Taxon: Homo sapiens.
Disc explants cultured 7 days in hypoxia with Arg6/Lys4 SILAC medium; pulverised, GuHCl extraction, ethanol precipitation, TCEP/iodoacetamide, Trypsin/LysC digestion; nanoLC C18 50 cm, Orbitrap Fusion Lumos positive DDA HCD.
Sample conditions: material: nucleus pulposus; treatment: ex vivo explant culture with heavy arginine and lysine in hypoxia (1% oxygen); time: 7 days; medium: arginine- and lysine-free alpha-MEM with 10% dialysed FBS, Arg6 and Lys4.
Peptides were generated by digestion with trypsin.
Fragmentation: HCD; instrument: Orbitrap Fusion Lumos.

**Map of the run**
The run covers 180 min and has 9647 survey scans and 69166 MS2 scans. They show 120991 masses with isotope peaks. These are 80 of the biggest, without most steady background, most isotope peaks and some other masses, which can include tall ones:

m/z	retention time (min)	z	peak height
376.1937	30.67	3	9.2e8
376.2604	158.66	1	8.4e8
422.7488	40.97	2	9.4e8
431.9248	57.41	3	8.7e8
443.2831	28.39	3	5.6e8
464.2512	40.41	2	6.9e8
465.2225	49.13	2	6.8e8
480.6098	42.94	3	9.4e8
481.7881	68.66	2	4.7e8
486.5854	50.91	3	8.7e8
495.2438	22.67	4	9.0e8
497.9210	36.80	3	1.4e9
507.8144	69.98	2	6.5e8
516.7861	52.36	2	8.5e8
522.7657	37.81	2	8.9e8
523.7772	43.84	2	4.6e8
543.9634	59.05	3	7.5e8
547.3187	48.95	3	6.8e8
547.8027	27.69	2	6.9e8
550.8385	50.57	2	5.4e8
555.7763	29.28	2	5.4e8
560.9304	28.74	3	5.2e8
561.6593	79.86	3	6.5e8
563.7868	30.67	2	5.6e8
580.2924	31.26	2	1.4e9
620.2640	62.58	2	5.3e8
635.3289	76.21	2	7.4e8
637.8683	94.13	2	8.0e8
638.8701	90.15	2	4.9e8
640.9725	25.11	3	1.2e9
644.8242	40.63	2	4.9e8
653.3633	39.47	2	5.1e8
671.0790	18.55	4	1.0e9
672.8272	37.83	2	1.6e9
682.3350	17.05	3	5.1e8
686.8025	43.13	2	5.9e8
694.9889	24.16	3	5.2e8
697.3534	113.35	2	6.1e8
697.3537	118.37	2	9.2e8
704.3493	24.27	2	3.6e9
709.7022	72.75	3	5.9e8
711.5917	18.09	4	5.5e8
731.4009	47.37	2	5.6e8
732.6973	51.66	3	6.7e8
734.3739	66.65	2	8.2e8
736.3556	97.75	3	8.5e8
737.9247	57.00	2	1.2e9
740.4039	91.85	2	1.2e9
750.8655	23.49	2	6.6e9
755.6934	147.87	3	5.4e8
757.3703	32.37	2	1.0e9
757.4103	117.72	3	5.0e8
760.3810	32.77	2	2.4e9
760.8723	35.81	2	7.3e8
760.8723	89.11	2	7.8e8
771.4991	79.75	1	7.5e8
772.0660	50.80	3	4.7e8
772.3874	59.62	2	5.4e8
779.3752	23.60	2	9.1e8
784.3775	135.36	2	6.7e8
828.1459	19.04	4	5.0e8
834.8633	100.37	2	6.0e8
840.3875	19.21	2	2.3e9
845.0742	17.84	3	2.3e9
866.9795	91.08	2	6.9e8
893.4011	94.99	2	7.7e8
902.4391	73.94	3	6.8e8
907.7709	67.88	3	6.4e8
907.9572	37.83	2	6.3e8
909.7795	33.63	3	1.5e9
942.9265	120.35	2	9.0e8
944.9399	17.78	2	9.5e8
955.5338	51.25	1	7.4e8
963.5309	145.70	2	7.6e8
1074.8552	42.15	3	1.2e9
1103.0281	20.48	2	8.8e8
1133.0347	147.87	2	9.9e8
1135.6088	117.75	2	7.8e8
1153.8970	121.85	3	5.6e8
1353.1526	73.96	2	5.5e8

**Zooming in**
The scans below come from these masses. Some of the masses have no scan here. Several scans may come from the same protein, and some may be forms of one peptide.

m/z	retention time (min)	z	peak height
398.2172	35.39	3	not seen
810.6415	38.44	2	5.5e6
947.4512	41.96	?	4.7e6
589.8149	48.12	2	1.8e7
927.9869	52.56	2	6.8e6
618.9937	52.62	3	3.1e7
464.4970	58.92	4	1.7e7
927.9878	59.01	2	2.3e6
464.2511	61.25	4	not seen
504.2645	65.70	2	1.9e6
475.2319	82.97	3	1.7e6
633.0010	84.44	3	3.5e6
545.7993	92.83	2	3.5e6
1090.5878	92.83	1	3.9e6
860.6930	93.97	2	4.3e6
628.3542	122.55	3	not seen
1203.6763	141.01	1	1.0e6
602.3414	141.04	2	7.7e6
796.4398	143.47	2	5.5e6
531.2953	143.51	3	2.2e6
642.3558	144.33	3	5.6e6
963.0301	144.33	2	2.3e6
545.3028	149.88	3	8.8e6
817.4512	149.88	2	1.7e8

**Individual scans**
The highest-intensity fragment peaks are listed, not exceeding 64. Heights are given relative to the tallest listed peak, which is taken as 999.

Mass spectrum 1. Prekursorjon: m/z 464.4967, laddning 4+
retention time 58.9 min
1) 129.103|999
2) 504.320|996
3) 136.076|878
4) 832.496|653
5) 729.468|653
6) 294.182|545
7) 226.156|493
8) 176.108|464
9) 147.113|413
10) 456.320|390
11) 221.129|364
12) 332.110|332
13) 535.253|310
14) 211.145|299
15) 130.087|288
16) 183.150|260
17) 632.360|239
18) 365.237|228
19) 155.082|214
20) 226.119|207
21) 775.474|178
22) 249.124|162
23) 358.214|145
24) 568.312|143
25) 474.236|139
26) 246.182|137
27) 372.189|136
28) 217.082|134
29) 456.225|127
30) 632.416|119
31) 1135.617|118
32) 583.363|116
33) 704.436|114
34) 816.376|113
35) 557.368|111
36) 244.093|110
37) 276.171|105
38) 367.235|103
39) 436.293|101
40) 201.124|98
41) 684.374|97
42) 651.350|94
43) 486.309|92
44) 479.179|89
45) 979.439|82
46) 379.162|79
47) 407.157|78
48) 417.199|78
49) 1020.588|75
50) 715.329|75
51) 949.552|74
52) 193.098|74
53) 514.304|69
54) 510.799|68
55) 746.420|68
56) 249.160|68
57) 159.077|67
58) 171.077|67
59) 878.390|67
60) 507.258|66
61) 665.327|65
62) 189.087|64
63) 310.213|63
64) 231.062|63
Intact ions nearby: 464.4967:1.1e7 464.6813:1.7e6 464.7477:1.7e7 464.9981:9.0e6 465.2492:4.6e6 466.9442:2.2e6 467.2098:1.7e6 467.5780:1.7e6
Leading candidate: FTN[Deamidated]DIKDAGYPKPIFK
Reliability: 98%
Matched peaks: 129.10 -> y1-H2O, 130.09 -> y1-NH3, 136.08 -> immonium Y, 147.11 -> y1, 183.15 -> PI-CO internal, 189.09 -> TN[Deamidated]-CO internal, 211.15 -> PI internal, 217.08 -> TN[Deamidated] internal, 221.13 -> a2, 226.16 -> PK internal, 231.06 -> N[Deamidated]D internal, 244.09 -> DAG internal, 249.12 -> b2, 276.17 -> y2-H2O, 294.18 -> y2, 332.11 -> TN[Deamidated]D internal, 358.21 -> PIF internal, 365.24 -> y6++, 372.19 -> KDAG internal, 407.16 -> DAGY internal, 436.29 -> PKPI internal, 479.18 -> b4, 486.31 -> y4-H2O, 504.32 -> y4, 510.80 -> y9++, 568.31 -> y10++, 583.36 -> PKPIF internal, 632.36 -> y11++, 632.42 -> y5, 729.47 -> y6, 746.42 -> y13++, 949.55 -> y8, 1020.59 -> y9, 1135.62 -> y10

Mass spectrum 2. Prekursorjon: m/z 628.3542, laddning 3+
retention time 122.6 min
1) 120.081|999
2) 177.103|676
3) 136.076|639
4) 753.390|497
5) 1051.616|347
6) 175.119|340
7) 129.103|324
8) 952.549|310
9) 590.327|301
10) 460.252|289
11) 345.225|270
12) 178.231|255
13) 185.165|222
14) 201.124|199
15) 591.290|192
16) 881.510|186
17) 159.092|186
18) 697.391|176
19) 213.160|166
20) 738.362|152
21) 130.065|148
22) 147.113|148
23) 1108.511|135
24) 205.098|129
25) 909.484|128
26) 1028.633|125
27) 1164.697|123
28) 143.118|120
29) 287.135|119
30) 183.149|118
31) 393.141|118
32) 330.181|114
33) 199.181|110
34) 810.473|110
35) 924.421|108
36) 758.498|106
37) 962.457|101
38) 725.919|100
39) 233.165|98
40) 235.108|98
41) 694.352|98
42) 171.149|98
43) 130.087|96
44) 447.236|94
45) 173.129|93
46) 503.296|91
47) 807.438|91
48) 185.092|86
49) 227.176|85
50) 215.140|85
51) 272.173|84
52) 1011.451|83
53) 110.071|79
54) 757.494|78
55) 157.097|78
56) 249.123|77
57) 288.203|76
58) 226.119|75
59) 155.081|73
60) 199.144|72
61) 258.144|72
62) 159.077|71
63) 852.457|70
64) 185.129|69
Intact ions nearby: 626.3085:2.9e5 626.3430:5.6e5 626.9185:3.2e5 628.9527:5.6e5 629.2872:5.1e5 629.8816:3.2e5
Leading candidate: GFGGLTGQIVAALSTAKYK with an M+1 precursor
Reliability: 99%
Matched peaks: 120.08 -> immonium F, 129.10 -> y1-H2O, 130.09 -> y1-NH3, 136.08 -> immonium Y, 147.11 -> y1, 177.10 -> a2, 205.10 -> b2, 287.14 -> TGQ internal, 697.39 -> y6, 725.92 -> y14++, 810.47 -> y7, 881.51 -> y8, 952.55 -> y9, 1051.62 -> y10, 1164.70 -> y11

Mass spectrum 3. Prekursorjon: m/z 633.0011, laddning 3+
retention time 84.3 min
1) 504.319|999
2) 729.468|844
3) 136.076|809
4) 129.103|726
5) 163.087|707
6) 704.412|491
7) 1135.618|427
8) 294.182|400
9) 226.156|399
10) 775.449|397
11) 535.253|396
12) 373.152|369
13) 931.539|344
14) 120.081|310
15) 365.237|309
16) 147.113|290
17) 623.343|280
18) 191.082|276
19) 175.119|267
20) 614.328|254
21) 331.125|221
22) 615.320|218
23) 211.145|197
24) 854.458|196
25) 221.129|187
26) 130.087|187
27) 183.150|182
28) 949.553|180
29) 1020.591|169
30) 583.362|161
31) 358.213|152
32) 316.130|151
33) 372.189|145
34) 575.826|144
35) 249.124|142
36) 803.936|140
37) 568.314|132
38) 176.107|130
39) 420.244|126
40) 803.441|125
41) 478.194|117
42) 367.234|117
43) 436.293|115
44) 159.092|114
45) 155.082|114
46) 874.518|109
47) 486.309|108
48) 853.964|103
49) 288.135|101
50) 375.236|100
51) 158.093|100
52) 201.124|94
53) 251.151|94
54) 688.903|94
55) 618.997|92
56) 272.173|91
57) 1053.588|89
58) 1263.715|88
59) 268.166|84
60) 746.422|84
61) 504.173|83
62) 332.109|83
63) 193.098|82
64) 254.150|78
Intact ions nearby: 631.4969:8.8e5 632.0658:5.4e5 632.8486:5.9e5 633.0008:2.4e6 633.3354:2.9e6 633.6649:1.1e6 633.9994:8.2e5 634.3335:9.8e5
Relative to scan 1, this peptide measures about 42.02 Da heavier. Recurring here: scan 1's y4, y6, y6++, y8, y9, y10, y10++ and y13++.
Leading candidate: [Carbamyl]-FTNDIKDAGYPKPIFK
Reliability: 85%
Other candidates: something else (15%)
Matched peaks: 120.08 -> immonium F, 129.10 -> y1-H2O, 130.09 -> y1-NH3, 136.08 -> immonium Y, 147.11 -> y1, 163.09 -> a1, 183.15 -> PI-CO internal, 191.08 -> b1, 211.15 -> PI internal, 226.16 -> PK internal, 294.18 -> y2, 331.13 -> TND internal, 358.21 -> PIF internal, 365.24 -> y6++, 372.19 -> KDAG internal, 436.29 -> PKPI internal, 486.31 -> y4-H2O, 504.17 -> b4-NH3, 504.32 -> y4, 568.31 -> y10++, 583.36 -> PKPIF internal, 688.90 -> y12++, 729.47 -> y6, 746.42 -> y13++, 803.44 -> y14++, 803.94 -> y14++ M+1, 853.96 -> y15++, 854.46 -> y15++ M+1, 949.55 -> y8, 1020.59 -> y9, 1135.62 -> y10, 1263.72 -> y11

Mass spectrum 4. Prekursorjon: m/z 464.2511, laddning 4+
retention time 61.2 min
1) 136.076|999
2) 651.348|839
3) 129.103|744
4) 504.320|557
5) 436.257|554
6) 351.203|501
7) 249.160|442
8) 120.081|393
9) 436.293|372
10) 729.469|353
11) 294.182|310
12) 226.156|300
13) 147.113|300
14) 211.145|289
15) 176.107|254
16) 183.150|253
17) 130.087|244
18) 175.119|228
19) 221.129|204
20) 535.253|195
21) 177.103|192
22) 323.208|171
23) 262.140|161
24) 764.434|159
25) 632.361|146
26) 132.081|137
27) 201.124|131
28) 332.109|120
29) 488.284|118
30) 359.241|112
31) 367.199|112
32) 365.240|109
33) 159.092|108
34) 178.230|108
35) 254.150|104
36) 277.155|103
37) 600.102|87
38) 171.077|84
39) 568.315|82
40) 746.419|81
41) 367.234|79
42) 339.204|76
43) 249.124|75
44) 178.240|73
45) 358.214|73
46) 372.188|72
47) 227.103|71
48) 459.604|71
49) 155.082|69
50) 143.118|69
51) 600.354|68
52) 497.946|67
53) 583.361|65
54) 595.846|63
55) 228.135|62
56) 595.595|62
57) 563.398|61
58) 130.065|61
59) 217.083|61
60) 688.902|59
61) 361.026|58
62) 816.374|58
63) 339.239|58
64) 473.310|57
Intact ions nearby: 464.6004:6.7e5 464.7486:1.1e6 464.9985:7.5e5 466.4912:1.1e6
Against scan 1, this peptide measures about 0.98 Da lighter. Shared peaks include that scan's y1, y2, y4, y6, y6++, y10++, y11++ and y13++.
Leading candidate: FTNDIKDAGYPKPIFK
Reliability: 99%
Matched peaks: 120.08 -> immonium F, 129.10 -> y1-H2O, 130.09 -> y1-NH3, 136.08 -> immonium Y, 147.11 -> y1, 221.13 -> a2, 249.12 -> b2, 277.16 -> y2-NH3, 294.18 -> y2, 323.21 -> PKP internal, 339.24 -> KPI internal, 358.21 -> PIF internal, 365.24 -> y6++, 372.19 -> KDAG internal, 436.29 -> PKPI internal, 459.60 -> y12+++, 497.95 -> y13+++, 504.32 -> y4, 568.32 -> y10++, 583.36 -> PKPIF internal, 632.36 -> y11++, 688.90 -> y12++, 729.47 -> y6, 746.42 -> y13++

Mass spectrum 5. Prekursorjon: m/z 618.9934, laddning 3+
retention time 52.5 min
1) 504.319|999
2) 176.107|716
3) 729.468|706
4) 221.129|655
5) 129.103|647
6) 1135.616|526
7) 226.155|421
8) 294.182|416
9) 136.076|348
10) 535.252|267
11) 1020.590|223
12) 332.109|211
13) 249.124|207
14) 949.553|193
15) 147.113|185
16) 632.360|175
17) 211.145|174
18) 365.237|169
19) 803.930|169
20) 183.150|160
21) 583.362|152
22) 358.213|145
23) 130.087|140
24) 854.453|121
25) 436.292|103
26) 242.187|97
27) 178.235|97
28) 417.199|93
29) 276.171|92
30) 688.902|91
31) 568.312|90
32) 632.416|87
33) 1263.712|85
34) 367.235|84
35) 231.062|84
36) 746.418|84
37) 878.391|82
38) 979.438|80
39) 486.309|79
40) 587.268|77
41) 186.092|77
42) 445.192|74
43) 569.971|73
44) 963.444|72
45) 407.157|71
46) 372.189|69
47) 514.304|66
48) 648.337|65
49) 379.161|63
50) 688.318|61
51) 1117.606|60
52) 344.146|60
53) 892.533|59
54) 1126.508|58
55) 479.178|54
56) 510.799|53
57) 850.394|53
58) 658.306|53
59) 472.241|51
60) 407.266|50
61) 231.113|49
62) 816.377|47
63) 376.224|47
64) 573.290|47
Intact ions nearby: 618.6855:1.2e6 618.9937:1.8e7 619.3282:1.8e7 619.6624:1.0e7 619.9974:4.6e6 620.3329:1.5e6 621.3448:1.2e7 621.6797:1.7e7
Same neutral mass as scan 1, at another charge, but 6 min earlier. Recurring here: scan 1's y6++, y8, y9, y9++, y10, y10++, y11++ and y13++.
Leading candidate: FTN[Deamidated]DIKDAGYPKPIFK
Reliability: 99%
Matched peaks: 129.10 -> y1-H2O, 130.09 -> y1-NH3, 136.08 -> immonium Y, 147.11 -> y1, 183.15 -> PI-CO internal, 211.15 -> PI internal, 221.13 -> a2, 226.16 -> PK internal, 231.06 -> N[Deamidated]D internal, 231.11 -> b2-H2O, 242.19 -> IK internal, 249.12 -> b2, 276.17 -> y2-H2O, 294.18 -> y2, 332.11 -> TN[Deamidated]D internal, 344.15 -> N[Deamidated]DI internal, 358.21 -> PIF internal, 365.24 -> y6++, 372.19 -> KDAG internal, 407.16 -> DAGY internal, 407.27 -> y3, 436.29 -> PKPI internal, 445.19 -> TN[Deamidated]DI internal, 472.24 -> N[Deamidated]DIK internal, 479.18 -> b4, 486.31 -> y4-H2O, 504.32 -> y4, 510.80 -> y9++, 568.31 -> y10++, 569.97 -> y15+++, 583.36 -> PKPIF internal, 632.36 -> y11++, 632.42 -> y5, 688.90 -> y12++, 729.47 -> y6, 746.42 -> y13++, 803.93 -> y14++, 854.45 -> y15++, 892.53 -> y7, 949.55 -> y8, 963.44 -> b9, 1020.59 -> y9, 1117.61 -> y10-H2O, 1126.51 -> b10, 1135.62 -> y10, 1263.71 -> y11

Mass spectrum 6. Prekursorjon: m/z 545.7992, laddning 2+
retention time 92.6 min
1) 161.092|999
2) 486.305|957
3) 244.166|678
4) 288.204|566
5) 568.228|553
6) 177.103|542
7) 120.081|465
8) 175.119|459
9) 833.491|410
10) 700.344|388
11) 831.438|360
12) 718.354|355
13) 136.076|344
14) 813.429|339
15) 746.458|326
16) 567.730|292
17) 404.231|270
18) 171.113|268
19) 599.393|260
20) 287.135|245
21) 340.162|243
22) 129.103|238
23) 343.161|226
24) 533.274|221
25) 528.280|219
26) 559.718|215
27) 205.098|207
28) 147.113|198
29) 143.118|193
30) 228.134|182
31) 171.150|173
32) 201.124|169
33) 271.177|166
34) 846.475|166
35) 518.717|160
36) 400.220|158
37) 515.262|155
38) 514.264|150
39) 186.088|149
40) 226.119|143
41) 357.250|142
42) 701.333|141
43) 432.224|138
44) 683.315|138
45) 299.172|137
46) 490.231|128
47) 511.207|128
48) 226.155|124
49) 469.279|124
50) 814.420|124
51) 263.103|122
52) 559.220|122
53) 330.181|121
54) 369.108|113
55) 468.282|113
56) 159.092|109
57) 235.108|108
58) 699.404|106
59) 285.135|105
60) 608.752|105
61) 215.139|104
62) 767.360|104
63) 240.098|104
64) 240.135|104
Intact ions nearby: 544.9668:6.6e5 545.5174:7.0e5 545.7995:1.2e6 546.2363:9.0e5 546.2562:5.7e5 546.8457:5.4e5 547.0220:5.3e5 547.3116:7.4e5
Leading candidate: GFGGLTGQIVAA
Reliability: 99%
Matched peaks: 120.08 -> immonium F, 161.09 -> y2, 177.10 -> a2, 205.10 -> b2, 228.13 -> GGL internal, 287.14 -> TGQ internal, 299.17 -> GQI internal, 400.22 -> LTGQ internal, 404.23 -> a5, 432.22 -> b5, 515.26 -> b6-H2O, 533.27 -> b6, 700.34 -> b8-H2O, 701.33 -> b8-NH3, 718.35 -> b8, 813.43 -> b9-H2O, 831.44 -> b9

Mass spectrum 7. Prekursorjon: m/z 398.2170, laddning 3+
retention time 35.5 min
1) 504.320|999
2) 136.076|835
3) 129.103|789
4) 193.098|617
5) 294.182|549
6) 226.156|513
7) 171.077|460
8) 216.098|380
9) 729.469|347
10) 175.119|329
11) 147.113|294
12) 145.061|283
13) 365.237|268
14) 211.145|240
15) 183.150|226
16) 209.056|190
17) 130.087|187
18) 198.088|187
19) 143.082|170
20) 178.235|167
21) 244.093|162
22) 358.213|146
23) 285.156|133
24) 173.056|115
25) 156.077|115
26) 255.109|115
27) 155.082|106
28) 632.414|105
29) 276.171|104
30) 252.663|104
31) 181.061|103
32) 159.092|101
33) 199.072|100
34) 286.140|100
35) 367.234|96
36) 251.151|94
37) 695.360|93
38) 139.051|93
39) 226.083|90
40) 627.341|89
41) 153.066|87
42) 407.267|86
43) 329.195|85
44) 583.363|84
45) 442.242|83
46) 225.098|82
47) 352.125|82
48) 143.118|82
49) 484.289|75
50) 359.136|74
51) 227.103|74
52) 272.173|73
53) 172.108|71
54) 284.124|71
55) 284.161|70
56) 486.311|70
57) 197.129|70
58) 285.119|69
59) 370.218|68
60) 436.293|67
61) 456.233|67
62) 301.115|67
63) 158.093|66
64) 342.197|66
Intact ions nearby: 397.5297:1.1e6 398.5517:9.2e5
Against scan 4, the neutral mass is about 661.35 Da lighter. Shared peaks include that scan's y1, y2, y4, y6 and y6++.
Leading candidate: [Carbamidomethyl]-DAGYPKPIFK
Reliability: 80%
Other candidates: D[Carbamidomethyl]AGYPKPIFK (10%); something else (10%)
Matched peaks, assuming the first: 129.10 -> y1-H2O, 130.09 -> y1-NH3, 136.08 -> immonium Y, 145.06 -> a1, 147.11 -> y1, 173.06 -> b1, 183.15 -> PI-CO internal, 211.15 -> PI internal, 216.10 -> a2, 226.08 -> b2-H2O, 226.16 -> PK internal, 244.09 -> b2, 252.66 -> y4++, 276.17 -> y2-H2O, 294.18 -> y2, 301.12 -> b3, 358.21 -> PIF internal, 365.24 -> y6++, 407.27 -> y3, 436.29 -> PKPI internal, 486.31 -> y4-H2O, 504.32 -> y4, 583.36 -> PKPIF internal, 632.41 -> y5, 729.47 -> y6

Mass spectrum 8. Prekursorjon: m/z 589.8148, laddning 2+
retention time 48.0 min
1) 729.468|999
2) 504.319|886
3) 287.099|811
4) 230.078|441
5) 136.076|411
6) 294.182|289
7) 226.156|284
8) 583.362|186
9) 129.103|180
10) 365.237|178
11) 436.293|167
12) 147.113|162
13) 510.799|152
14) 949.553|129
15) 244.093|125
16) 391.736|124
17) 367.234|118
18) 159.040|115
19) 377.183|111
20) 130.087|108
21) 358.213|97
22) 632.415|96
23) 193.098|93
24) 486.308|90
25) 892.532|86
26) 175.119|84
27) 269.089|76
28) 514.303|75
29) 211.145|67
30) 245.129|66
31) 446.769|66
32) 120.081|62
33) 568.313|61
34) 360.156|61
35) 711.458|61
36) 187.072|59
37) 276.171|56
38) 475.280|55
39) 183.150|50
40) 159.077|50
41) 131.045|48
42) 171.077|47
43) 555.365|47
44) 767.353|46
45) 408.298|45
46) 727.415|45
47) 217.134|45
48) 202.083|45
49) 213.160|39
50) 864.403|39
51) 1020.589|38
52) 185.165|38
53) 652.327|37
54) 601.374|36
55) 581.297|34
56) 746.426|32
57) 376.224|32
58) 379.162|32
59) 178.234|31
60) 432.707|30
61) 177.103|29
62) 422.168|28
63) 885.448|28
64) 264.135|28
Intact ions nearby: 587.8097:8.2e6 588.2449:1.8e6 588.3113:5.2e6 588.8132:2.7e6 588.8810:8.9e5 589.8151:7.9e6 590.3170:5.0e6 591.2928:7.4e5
Against scan 3, this peptide measures about 718.37 Da lighter. Shared peaks include scan 3's y1, y2, y4, y6, y6++, y8 and y9.
Leading candidate: [Carbamyl]-DAGYPKPIFK
Reliability: 85%
Other candidates: something else (15%)
Matched peaks: 120.08 -> immonium F, 129.10 -> y1-H2O, 130.09 -> y1-NH3, 131.05 -> a1, 136.08 -> immonium Y, 147.11 -> y1, 159.04 -> b1, 183.15 -> PI-CO internal, 202.08 -> a2, 211.15 -> PI internal, 226.16 -> PK internal, 230.08 -> b2, 269.09 -> b3-H2O, 276.17 -> y2-H2O, 287.10 -> b3, 294.18 -> y2, 358.21 -> PIF internal, 365.24 -> y6++, 436.29 -> PKPI internal, 446.77 -> y7++, 475.28 -> y8++, 486.31 -> y4-H2O, 504.32 -> y4, 510.80 -> y9++, 581.30 -> parent-NH3++, 583.36 -> PKPIF internal, 632.42 -> y5, 729.47 -> y6, 885.45 -> b8, 892.53 -> y7, 949.55 -> y8, 1020.59 -> y9

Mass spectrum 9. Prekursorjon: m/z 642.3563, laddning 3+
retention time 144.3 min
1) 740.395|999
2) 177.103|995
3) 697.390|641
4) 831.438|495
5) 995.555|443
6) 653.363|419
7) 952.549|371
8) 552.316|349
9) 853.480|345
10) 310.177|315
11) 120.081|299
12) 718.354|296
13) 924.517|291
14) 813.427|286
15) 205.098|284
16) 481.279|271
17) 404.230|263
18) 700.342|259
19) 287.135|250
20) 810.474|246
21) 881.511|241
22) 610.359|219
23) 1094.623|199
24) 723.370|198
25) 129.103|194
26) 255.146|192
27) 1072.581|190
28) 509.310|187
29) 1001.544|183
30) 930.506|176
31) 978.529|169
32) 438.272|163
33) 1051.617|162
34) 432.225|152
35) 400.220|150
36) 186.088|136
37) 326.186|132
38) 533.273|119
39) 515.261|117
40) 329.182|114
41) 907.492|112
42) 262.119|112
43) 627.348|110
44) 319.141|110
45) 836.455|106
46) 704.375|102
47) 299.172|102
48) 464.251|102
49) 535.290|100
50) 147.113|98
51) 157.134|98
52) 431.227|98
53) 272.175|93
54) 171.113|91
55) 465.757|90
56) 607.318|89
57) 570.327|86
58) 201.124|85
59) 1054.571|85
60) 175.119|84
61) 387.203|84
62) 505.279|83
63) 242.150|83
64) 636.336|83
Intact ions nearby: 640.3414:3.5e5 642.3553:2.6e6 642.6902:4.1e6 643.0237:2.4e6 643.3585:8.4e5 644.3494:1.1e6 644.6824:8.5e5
Against scan 6, this peptide measures about 834.46 Da heavier. Recurring here: scan 6's b2, b5, b6, b8 and b9. Moved by the same mass: scan 6's y2 to 995.56 (y9 here).
Leading candidate: GFGGLTGQIVAALSTAK[Carbamyl]YK
Reliability: 90%
Matched peaks: 120.08 -> immonium F, 129.10 -> y1-H2O, 147.11 -> y1, 171.11 -> GL internal, 177.10 -> a2, 186.09 -> GQ internal, 201.12 -> LS internal, 205.10 -> b2, 242.15 -> QI internal, 262.12 -> b3, 287.14 -> TGQ internal, 299.17 -> GQI internal, 310.18 -> y2, 319.14 -> b4, 329.18 -> GGLT internal, 400.22 -> LTGQ internal, 404.23 -> a5, 431.23 -> STAK[Carbamyl] internal, 432.23 -> b5, 464.25 -> y3-NH3, 481.28 -> y3, 505.28 -> a6, 515.26 -> b6-H2O, 533.27 -> b6, 535.29 -> y4-NH3, 552.32 -> y4, 636.34 -> y5-NH3, 653.36 -> y5, 700.34 -> b8-H2O, 718.35 -> b8, 723.37 -> y6-NH3, 740.40 -> y6, 813.43 -> b9-H2O, 831.44 -> b9, 836.46 -> y7-NH3, 853.48 -> y7, 907.49 -> y8-NH3, 924.52 -> y8, 930.51 -> b10, 978.53 -> y9-NH3, 995.56 -> y9, 1001.54 -> b11, 1054.57 -> b12-H2O, 1072.58 -> b12, 1094.62 -> y10

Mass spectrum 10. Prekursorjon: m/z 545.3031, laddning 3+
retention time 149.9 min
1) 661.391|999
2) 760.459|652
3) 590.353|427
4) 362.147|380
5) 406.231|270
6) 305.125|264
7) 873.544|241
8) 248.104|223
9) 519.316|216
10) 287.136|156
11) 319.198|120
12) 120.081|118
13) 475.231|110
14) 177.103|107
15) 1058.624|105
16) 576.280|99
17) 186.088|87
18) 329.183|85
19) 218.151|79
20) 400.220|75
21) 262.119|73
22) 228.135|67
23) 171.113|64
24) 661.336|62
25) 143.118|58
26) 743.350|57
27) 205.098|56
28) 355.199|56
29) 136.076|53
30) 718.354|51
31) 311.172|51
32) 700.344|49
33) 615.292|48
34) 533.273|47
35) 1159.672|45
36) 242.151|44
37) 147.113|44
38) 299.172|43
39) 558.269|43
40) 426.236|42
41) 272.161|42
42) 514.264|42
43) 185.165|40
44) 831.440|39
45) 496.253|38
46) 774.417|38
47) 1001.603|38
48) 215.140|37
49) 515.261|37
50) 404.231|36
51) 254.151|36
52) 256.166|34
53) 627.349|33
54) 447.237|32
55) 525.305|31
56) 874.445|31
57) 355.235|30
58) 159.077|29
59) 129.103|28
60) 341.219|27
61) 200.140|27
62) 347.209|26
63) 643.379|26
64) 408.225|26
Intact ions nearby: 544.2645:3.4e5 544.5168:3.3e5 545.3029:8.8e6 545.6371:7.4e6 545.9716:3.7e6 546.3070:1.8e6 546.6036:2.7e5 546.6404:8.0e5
Leading candidate: [Carbamyl]-GFGGLTGQIVAALSTAK
Reliability: 85%
Other candidates: something else (15%)
Matched peaks: 120.08 -> immonium F, 129.10 -> y1-H2O, 143.12 -> GL-CO internal, 147.11 -> y1, 159.08 -> TG internal, 171.11 -> GL internal, 177.10 -> FG-CO internal, 186.09 -> GQ internal, 200.14 -> y2-H2O, 205.10 -> FG internal, 215.14 -> LT internal, 218.15 -> y2, 228.14 -> GGL internal, 242.15 -> QI internal, 248.10 -> b2, 254.15 -> GLT-H2O internal, 256.17 -> AAL internal, 262.12 -> FGG internal, 272.16 -> GLT internal, 287.14 -> TGQ internal, 299.17 -> GQI internal, 305.13 -> b3, 319.20 -> y3, 329.18 -> GGLT internal, 341.22 -> QIV internal, 355.24 -> IVAA internal, 362.15 -> b4, 400.22 -> LTGQ internal, 406.23 -> y4, 447.24 -> a5, 475.23 -> b5, 519.32 -> y5, 558.27 -> b6-H2O, 576.28 -> b6, 590.35 -> y6, 615.29 -> b7-H2O, 643.38 -> y7-H2O, 661.39 -> y7, 743.35 -> b8-H2O, 760.46 -> y8, 873.54 -> y9, 874.45 -> b9, 1001.60 -> y10, 1058.62 -> y11, 1159.67 -> y12

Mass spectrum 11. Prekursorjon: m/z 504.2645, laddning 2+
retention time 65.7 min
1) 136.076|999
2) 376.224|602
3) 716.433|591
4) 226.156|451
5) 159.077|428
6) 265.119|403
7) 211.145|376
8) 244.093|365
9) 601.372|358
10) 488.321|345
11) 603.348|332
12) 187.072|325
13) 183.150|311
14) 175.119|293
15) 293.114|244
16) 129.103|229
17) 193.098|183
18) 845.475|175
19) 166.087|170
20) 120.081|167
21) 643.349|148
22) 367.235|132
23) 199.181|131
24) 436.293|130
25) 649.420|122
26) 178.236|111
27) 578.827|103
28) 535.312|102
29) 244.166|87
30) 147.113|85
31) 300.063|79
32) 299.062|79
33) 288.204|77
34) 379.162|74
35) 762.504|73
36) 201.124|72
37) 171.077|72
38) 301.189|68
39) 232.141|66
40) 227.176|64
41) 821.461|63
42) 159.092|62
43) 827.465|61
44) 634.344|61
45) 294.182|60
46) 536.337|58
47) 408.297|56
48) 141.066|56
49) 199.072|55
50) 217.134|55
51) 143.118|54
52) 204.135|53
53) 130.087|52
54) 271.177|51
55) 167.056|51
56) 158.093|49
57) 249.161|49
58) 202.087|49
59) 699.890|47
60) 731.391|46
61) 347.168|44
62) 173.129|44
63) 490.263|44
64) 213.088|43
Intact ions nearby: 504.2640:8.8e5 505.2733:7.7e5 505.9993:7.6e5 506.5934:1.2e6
Leading candidate: DAGYPKPIF
Reliability: 95%
Matched peaks: 120.08 -> immonium F, 136.08 -> immonium Y, 159.08 -> a2, 166.09 -> y1, 187.07 -> b2, 244.09 -> b3, 301.19 -> y5++, 376.22 -> y3, 436.29 -> PKPI internal, 601.37 -> y5, 821.46 -> y7

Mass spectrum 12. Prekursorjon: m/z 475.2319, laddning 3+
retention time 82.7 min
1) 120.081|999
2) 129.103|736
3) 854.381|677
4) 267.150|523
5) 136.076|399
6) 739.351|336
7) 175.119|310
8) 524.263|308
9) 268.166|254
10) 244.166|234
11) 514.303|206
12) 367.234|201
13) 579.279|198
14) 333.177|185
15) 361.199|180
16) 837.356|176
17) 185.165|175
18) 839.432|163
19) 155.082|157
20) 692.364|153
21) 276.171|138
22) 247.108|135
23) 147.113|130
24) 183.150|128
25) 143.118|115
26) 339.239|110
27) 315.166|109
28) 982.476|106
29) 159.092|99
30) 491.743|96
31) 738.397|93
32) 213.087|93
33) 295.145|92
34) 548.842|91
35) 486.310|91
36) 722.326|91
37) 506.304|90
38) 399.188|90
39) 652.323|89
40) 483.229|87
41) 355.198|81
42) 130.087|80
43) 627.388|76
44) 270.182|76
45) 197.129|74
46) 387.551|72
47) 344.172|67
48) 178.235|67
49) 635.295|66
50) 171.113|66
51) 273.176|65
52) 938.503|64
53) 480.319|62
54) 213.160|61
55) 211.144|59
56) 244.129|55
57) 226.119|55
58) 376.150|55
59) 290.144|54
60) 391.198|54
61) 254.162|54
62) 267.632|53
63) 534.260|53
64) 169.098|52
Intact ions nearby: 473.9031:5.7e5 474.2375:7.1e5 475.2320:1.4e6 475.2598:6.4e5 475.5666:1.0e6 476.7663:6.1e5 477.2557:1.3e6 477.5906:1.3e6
Leading candidate: FFFKDSQYWR
Reliability: 99%
Matched peaks: 120.08 -> immonium F, 136.08 -> immonium Y, 159.09 -> immonium W, 175.12 -> y1, 244.13 -> KD internal, 267.15 -> a2, 276.17 -> FK internal, 295.15 -> b2, 344.17 -> y2-NH3, 361.20 -> y2, 391.20 -> FKD internal, 483.23 -> y7-NH3++, 491.74 -> y7++, 524.26 -> y3, 635.30 -> y4-NH3, 652.32 -> y4, 722.33 -> y5-NH3, 739.35 -> y5, 837.36 -> y6-NH3, 854.38 -> y6, 982.48 -> y7

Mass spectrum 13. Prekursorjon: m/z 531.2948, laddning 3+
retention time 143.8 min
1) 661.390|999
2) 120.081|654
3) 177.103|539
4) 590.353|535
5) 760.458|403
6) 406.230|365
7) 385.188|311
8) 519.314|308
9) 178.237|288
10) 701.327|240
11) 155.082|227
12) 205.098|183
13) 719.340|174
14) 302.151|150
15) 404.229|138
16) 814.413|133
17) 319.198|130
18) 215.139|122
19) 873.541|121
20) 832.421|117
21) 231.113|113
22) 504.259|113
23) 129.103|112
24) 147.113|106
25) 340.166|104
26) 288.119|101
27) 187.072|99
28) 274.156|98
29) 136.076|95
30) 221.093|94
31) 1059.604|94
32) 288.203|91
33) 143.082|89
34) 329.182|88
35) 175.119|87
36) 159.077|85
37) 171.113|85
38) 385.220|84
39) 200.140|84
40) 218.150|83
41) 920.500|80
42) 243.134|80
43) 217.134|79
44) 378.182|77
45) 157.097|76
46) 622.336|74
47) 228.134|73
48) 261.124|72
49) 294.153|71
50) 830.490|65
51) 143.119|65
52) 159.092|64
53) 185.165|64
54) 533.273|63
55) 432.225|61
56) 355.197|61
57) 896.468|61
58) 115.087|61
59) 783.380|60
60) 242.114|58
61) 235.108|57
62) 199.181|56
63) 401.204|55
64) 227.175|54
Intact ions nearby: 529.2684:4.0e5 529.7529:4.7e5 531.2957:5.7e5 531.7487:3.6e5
Relative to scan 10, this peptide measures about 42.02 Da lighter. Recurring here: scan 10's y2, y3, y4, y5, y6, y7, y8 and y9. Shifted by that mass: scan 10's b9 to 832.42.
Leading candidate: GFGGLTGQ[Deamidated]IVAALSTAK
Reliability: 95%
Matched peaks: 115.09 -> AA-CO internal, 120.08 -> immonium F, 129.10 -> y1-H2O, 143.08 -> AA internal, 143.12 -> GL-CO internal, 147.11 -> y1, 159.08 -> TG internal, 171.11 -> GL internal, 177.10 -> a2, 187.07 -> GQ[Deamidated] internal, 200.14 -> y2-H2O, 205.10 -> b2, 215.14 -> LT internal, 218.15 -> y2, 228.13 -> GGL internal, 243.13 -> Q[Deamidated]I internal, 288.12 -> TGQ[Deamidated] internal, 319.20 -> y3, 329.18 -> GGLT internal, 401.20 -> LTGQ[Deamidated] internal, 404.23 -> a5, 406.23 -> y4, 432.23 -> b5, 519.31 -> y5, 533.27 -> b6, 590.35 -> y6, 661.39 -> y7, 701.33 -> b8-H2O, 719.34 -> b8, 760.46 -> y8, 814.41 -> b9-H2O, 832.42 -> b9, 873.54 -> y9, 1059.60 -> y11

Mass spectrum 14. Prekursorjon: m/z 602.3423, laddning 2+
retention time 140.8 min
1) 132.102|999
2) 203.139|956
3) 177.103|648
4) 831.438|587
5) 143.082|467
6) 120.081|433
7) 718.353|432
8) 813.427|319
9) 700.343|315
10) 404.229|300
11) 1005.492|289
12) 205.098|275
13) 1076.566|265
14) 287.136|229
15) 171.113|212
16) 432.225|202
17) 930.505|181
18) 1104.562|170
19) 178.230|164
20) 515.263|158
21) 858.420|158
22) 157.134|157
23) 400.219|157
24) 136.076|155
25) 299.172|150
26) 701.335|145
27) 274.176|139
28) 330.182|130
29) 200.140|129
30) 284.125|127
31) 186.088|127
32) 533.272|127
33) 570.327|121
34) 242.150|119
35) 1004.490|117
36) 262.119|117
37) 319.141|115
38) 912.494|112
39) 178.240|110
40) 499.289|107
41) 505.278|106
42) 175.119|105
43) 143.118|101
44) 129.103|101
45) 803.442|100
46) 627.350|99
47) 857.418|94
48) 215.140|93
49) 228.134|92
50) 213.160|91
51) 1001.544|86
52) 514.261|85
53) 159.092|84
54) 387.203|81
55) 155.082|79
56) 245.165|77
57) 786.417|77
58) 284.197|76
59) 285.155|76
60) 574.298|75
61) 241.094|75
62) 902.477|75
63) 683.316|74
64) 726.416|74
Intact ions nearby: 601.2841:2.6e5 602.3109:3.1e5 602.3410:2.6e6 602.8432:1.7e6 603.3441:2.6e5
Compared with scan 6, the neutral mass is about 113.09 Da heavier. Recurring here: that scan's b2, b5, b6, b8 and b9. Moved by the same mass: that scan's y2 to 274.18 (y3 here).
Leading candidate: GFGGLTGQIVAAL
Reliability: 99%
Matched peaks: 120.08 -> immonium F, 132.10 -> y1, 143.08 -> AA internal, 143.12 -> GL-CO internal, 171.11 -> GL internal, 177.10 -> a2, 186.09 -> GQ internal, 203.14 -> y2, 205.10 -> b2, 213.16 -> IV internal, 215.14 -> LT internal, 228.13 -> GGL internal, 242.15 -> QI internal, 262.12 -> b3, 274.18 -> y3, 284.20 -> IVA internal, 287.14 -> TGQ internal, 299.17 -> GQI internal, 319.14 -> b4, 400.22 -> LTGQ internal, 404.23 -> a5, 432.23 -> b5, 505.28 -> a6, 515.26 -> b6-H2O, 533.27 -> b6, 700.34 -> b8-H2O, 718.35 -> b8, 803.44 -> a9, 813.43 -> b9-H2O, 831.44 -> b9, 912.49 -> b10-H2O, 930.51 -> b10, 1001.54 -> b11

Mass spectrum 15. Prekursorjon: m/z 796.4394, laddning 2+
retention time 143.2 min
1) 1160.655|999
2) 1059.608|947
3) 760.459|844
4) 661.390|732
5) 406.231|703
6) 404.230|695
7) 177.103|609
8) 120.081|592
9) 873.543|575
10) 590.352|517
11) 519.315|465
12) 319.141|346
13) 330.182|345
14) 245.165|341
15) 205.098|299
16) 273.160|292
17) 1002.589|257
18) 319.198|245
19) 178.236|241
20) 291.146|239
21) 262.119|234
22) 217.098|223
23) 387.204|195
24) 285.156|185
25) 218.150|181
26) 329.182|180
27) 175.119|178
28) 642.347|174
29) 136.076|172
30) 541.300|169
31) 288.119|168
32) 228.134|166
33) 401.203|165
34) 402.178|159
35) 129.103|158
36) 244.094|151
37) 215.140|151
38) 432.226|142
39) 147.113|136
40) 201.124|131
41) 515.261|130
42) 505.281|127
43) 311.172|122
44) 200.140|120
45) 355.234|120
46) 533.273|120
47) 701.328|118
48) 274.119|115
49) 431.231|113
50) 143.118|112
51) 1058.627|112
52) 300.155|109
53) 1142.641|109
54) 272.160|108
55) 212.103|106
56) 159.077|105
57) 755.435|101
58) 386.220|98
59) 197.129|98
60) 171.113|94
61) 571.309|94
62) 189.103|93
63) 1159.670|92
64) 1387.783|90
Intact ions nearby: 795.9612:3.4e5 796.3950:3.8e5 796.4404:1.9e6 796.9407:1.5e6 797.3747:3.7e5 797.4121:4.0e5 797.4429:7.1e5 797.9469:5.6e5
Same neutral mass as scan 13, in a different charge state. The peaks in common include that scan's y3, y4, y5, y6, y7, y8, y9 and y11.
Leading candidate: GFGGLTGQ[Deamidated]IVAALSTAK
Reliability: 99%
Matched peaks: 120.08 -> immonium F, 129.10 -> y1-H2O, 143.12 -> GL-CO internal, 147.11 -> y1, 159.08 -> TG internal, 171.11 -> GL internal, 177.10 -> a2, 197.13 -> LT-H2O internal, 200.14 -> y2-H2O, 201.12 -> y2-NH3, 205.10 -> b2, 215.14 -> LT internal, 218.15 -> y2, 228.13 -> GGL internal, 262.12 -> b3, 272.16 -> GLT internal, 288.12 -> TGQ[Deamidated] internal, 291.15 -> a4, 300.16 -> GQ[Deamidated]I internal, 319.14 -> b4, 319.20 -> y3, 329.18 -> GGLT internal, 355.23 -> IVAA internal, 401.20 -> LTGQ[Deamidated] internal, 404.23 -> a5, 406.23 -> y4, 432.23 -> b5, 505.28 -> a6, 515.26 -> b6-H2O, 519.32 -> y5, 533.27 -> b6, 590.35 -> y6, 661.39 -> y7, 701.33 -> b8-H2O, 760.46 -> y8, 873.54 -> y9, 1002.59 -> y10, 1059.61 -> y11, 1142.64 -> y12-H2O, 1160.66 -> y12, 1387.78 -> y15

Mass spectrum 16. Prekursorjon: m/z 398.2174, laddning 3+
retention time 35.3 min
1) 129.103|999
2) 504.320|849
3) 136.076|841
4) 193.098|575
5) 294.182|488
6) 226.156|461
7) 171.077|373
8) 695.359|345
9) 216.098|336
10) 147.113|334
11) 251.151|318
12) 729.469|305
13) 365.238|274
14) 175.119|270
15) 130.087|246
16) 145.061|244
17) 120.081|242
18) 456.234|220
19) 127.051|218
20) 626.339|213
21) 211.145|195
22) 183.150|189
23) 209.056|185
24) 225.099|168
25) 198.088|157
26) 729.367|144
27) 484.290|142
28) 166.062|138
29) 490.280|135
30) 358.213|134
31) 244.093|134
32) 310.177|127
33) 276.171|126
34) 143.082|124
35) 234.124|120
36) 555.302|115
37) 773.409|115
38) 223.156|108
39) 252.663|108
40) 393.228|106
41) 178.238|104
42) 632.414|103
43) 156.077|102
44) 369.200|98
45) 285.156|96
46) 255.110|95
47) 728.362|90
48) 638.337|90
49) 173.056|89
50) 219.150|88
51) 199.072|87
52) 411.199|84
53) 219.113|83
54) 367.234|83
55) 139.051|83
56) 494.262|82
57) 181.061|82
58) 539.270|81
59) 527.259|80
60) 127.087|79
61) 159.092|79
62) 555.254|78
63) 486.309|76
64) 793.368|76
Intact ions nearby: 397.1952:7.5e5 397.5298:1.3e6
Relative to scan 8, this peptide measures about 14.02 Da heavier. Shared peaks include that scan's y1, y2, y4, y5, y6 and y6++. Shifted by that mass: that scan's b1 to 173.06, b2 to 244.09.
Leading candidate: [Carbamidomethyl]-DAGYPKPIFK
Reliability: 80%
Other candidates: D[Carbamidomethyl]AGYPKPIFK (5%); something else (15%)
Matched peaks, assuming the first: 120.08 -> immonium F, 129.10 -> y1-H2O, 130.09 -> y1-NH3, 136.08 -> immonium Y, 145.06 -> a1, 147.11 -> y1, 173.06 -> b1, 216.10 -> a2, 244.09 -> b2, 252.66 -> y4++, 276.17 -> y2-H2O, 294.18 -> y2, 358.21 -> PIF internal, 365.24 -> y6++, 486.31 -> y4-H2O, 504.32 -> y4, 632.41 -> y5, 729.47 -> y6

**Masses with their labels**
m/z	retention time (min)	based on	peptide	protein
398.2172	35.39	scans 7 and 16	[Carbamidomethyl]-DAGYPKPIFK (site uncertain)	PRG4
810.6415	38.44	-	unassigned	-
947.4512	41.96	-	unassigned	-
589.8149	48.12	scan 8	[Carbamyl]-DAGYPKPIFK	PRG4
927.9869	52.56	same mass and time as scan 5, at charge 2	FTN[Deamidated]DIKDAGYPKPIFK	PRG4
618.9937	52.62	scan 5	FTN[Deamidated]DIKDAGYPKPIFK	PRG4
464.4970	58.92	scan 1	FTN[Deamidated]DIKDAGYPKPIFK	PRG4
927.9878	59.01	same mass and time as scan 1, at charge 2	FTN[Deamidated]DIKDAGYPKPIFK	PRG4
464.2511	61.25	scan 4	FTNDIKDAGYPKPIFK	PRG4
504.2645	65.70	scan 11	DAGYPKPIF	PRG4
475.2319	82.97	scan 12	FFFKDSQYWR	PRG4
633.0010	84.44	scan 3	[Carbamyl]-FTNDIKDAGYPKPIFK	PRG4
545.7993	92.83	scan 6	GFGGLTGQIVAA	PRG4
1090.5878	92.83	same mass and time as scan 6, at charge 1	GFGGLTGQIVAA	PRG4
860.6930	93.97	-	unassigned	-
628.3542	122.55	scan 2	GFGGLTGQIVAALSTAKYK with an M+1 precursor	PRG4
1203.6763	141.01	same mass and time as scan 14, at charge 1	GFGGLTGQIVAAL	PRG4
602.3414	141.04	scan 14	GFGGLTGQIVAAL	PRG4
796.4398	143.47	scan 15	GFGGLTGQ[Deamidated]IVAALSTAK	PRG4
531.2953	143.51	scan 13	GFGGLTGQ[Deamidated]IVAALSTAK	PRG4
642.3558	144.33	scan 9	GFGGLTGQIVAALSTAK[Carbamyl]YK	PRG4
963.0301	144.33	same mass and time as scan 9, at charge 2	GFGGLTGQIVAALSTAK[Carbamyl]YK	PRG4
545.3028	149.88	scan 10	[Carbamyl]-GFGGLTGQIVAALSTAK	PRG4
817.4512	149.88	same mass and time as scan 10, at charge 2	[Carbamyl]-GFGGLTGQIVAALSTAK	PRG4

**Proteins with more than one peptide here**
- Scans 1, 2, 3, 4, 5, 6, 7, 8, 9, 10, 11, 12, 13, 14, 15 and 16: 8 peptides of Proteoglycan 4 (PRG4, Q92954). These scans cover residues 1209-1253 of its 1404 residues.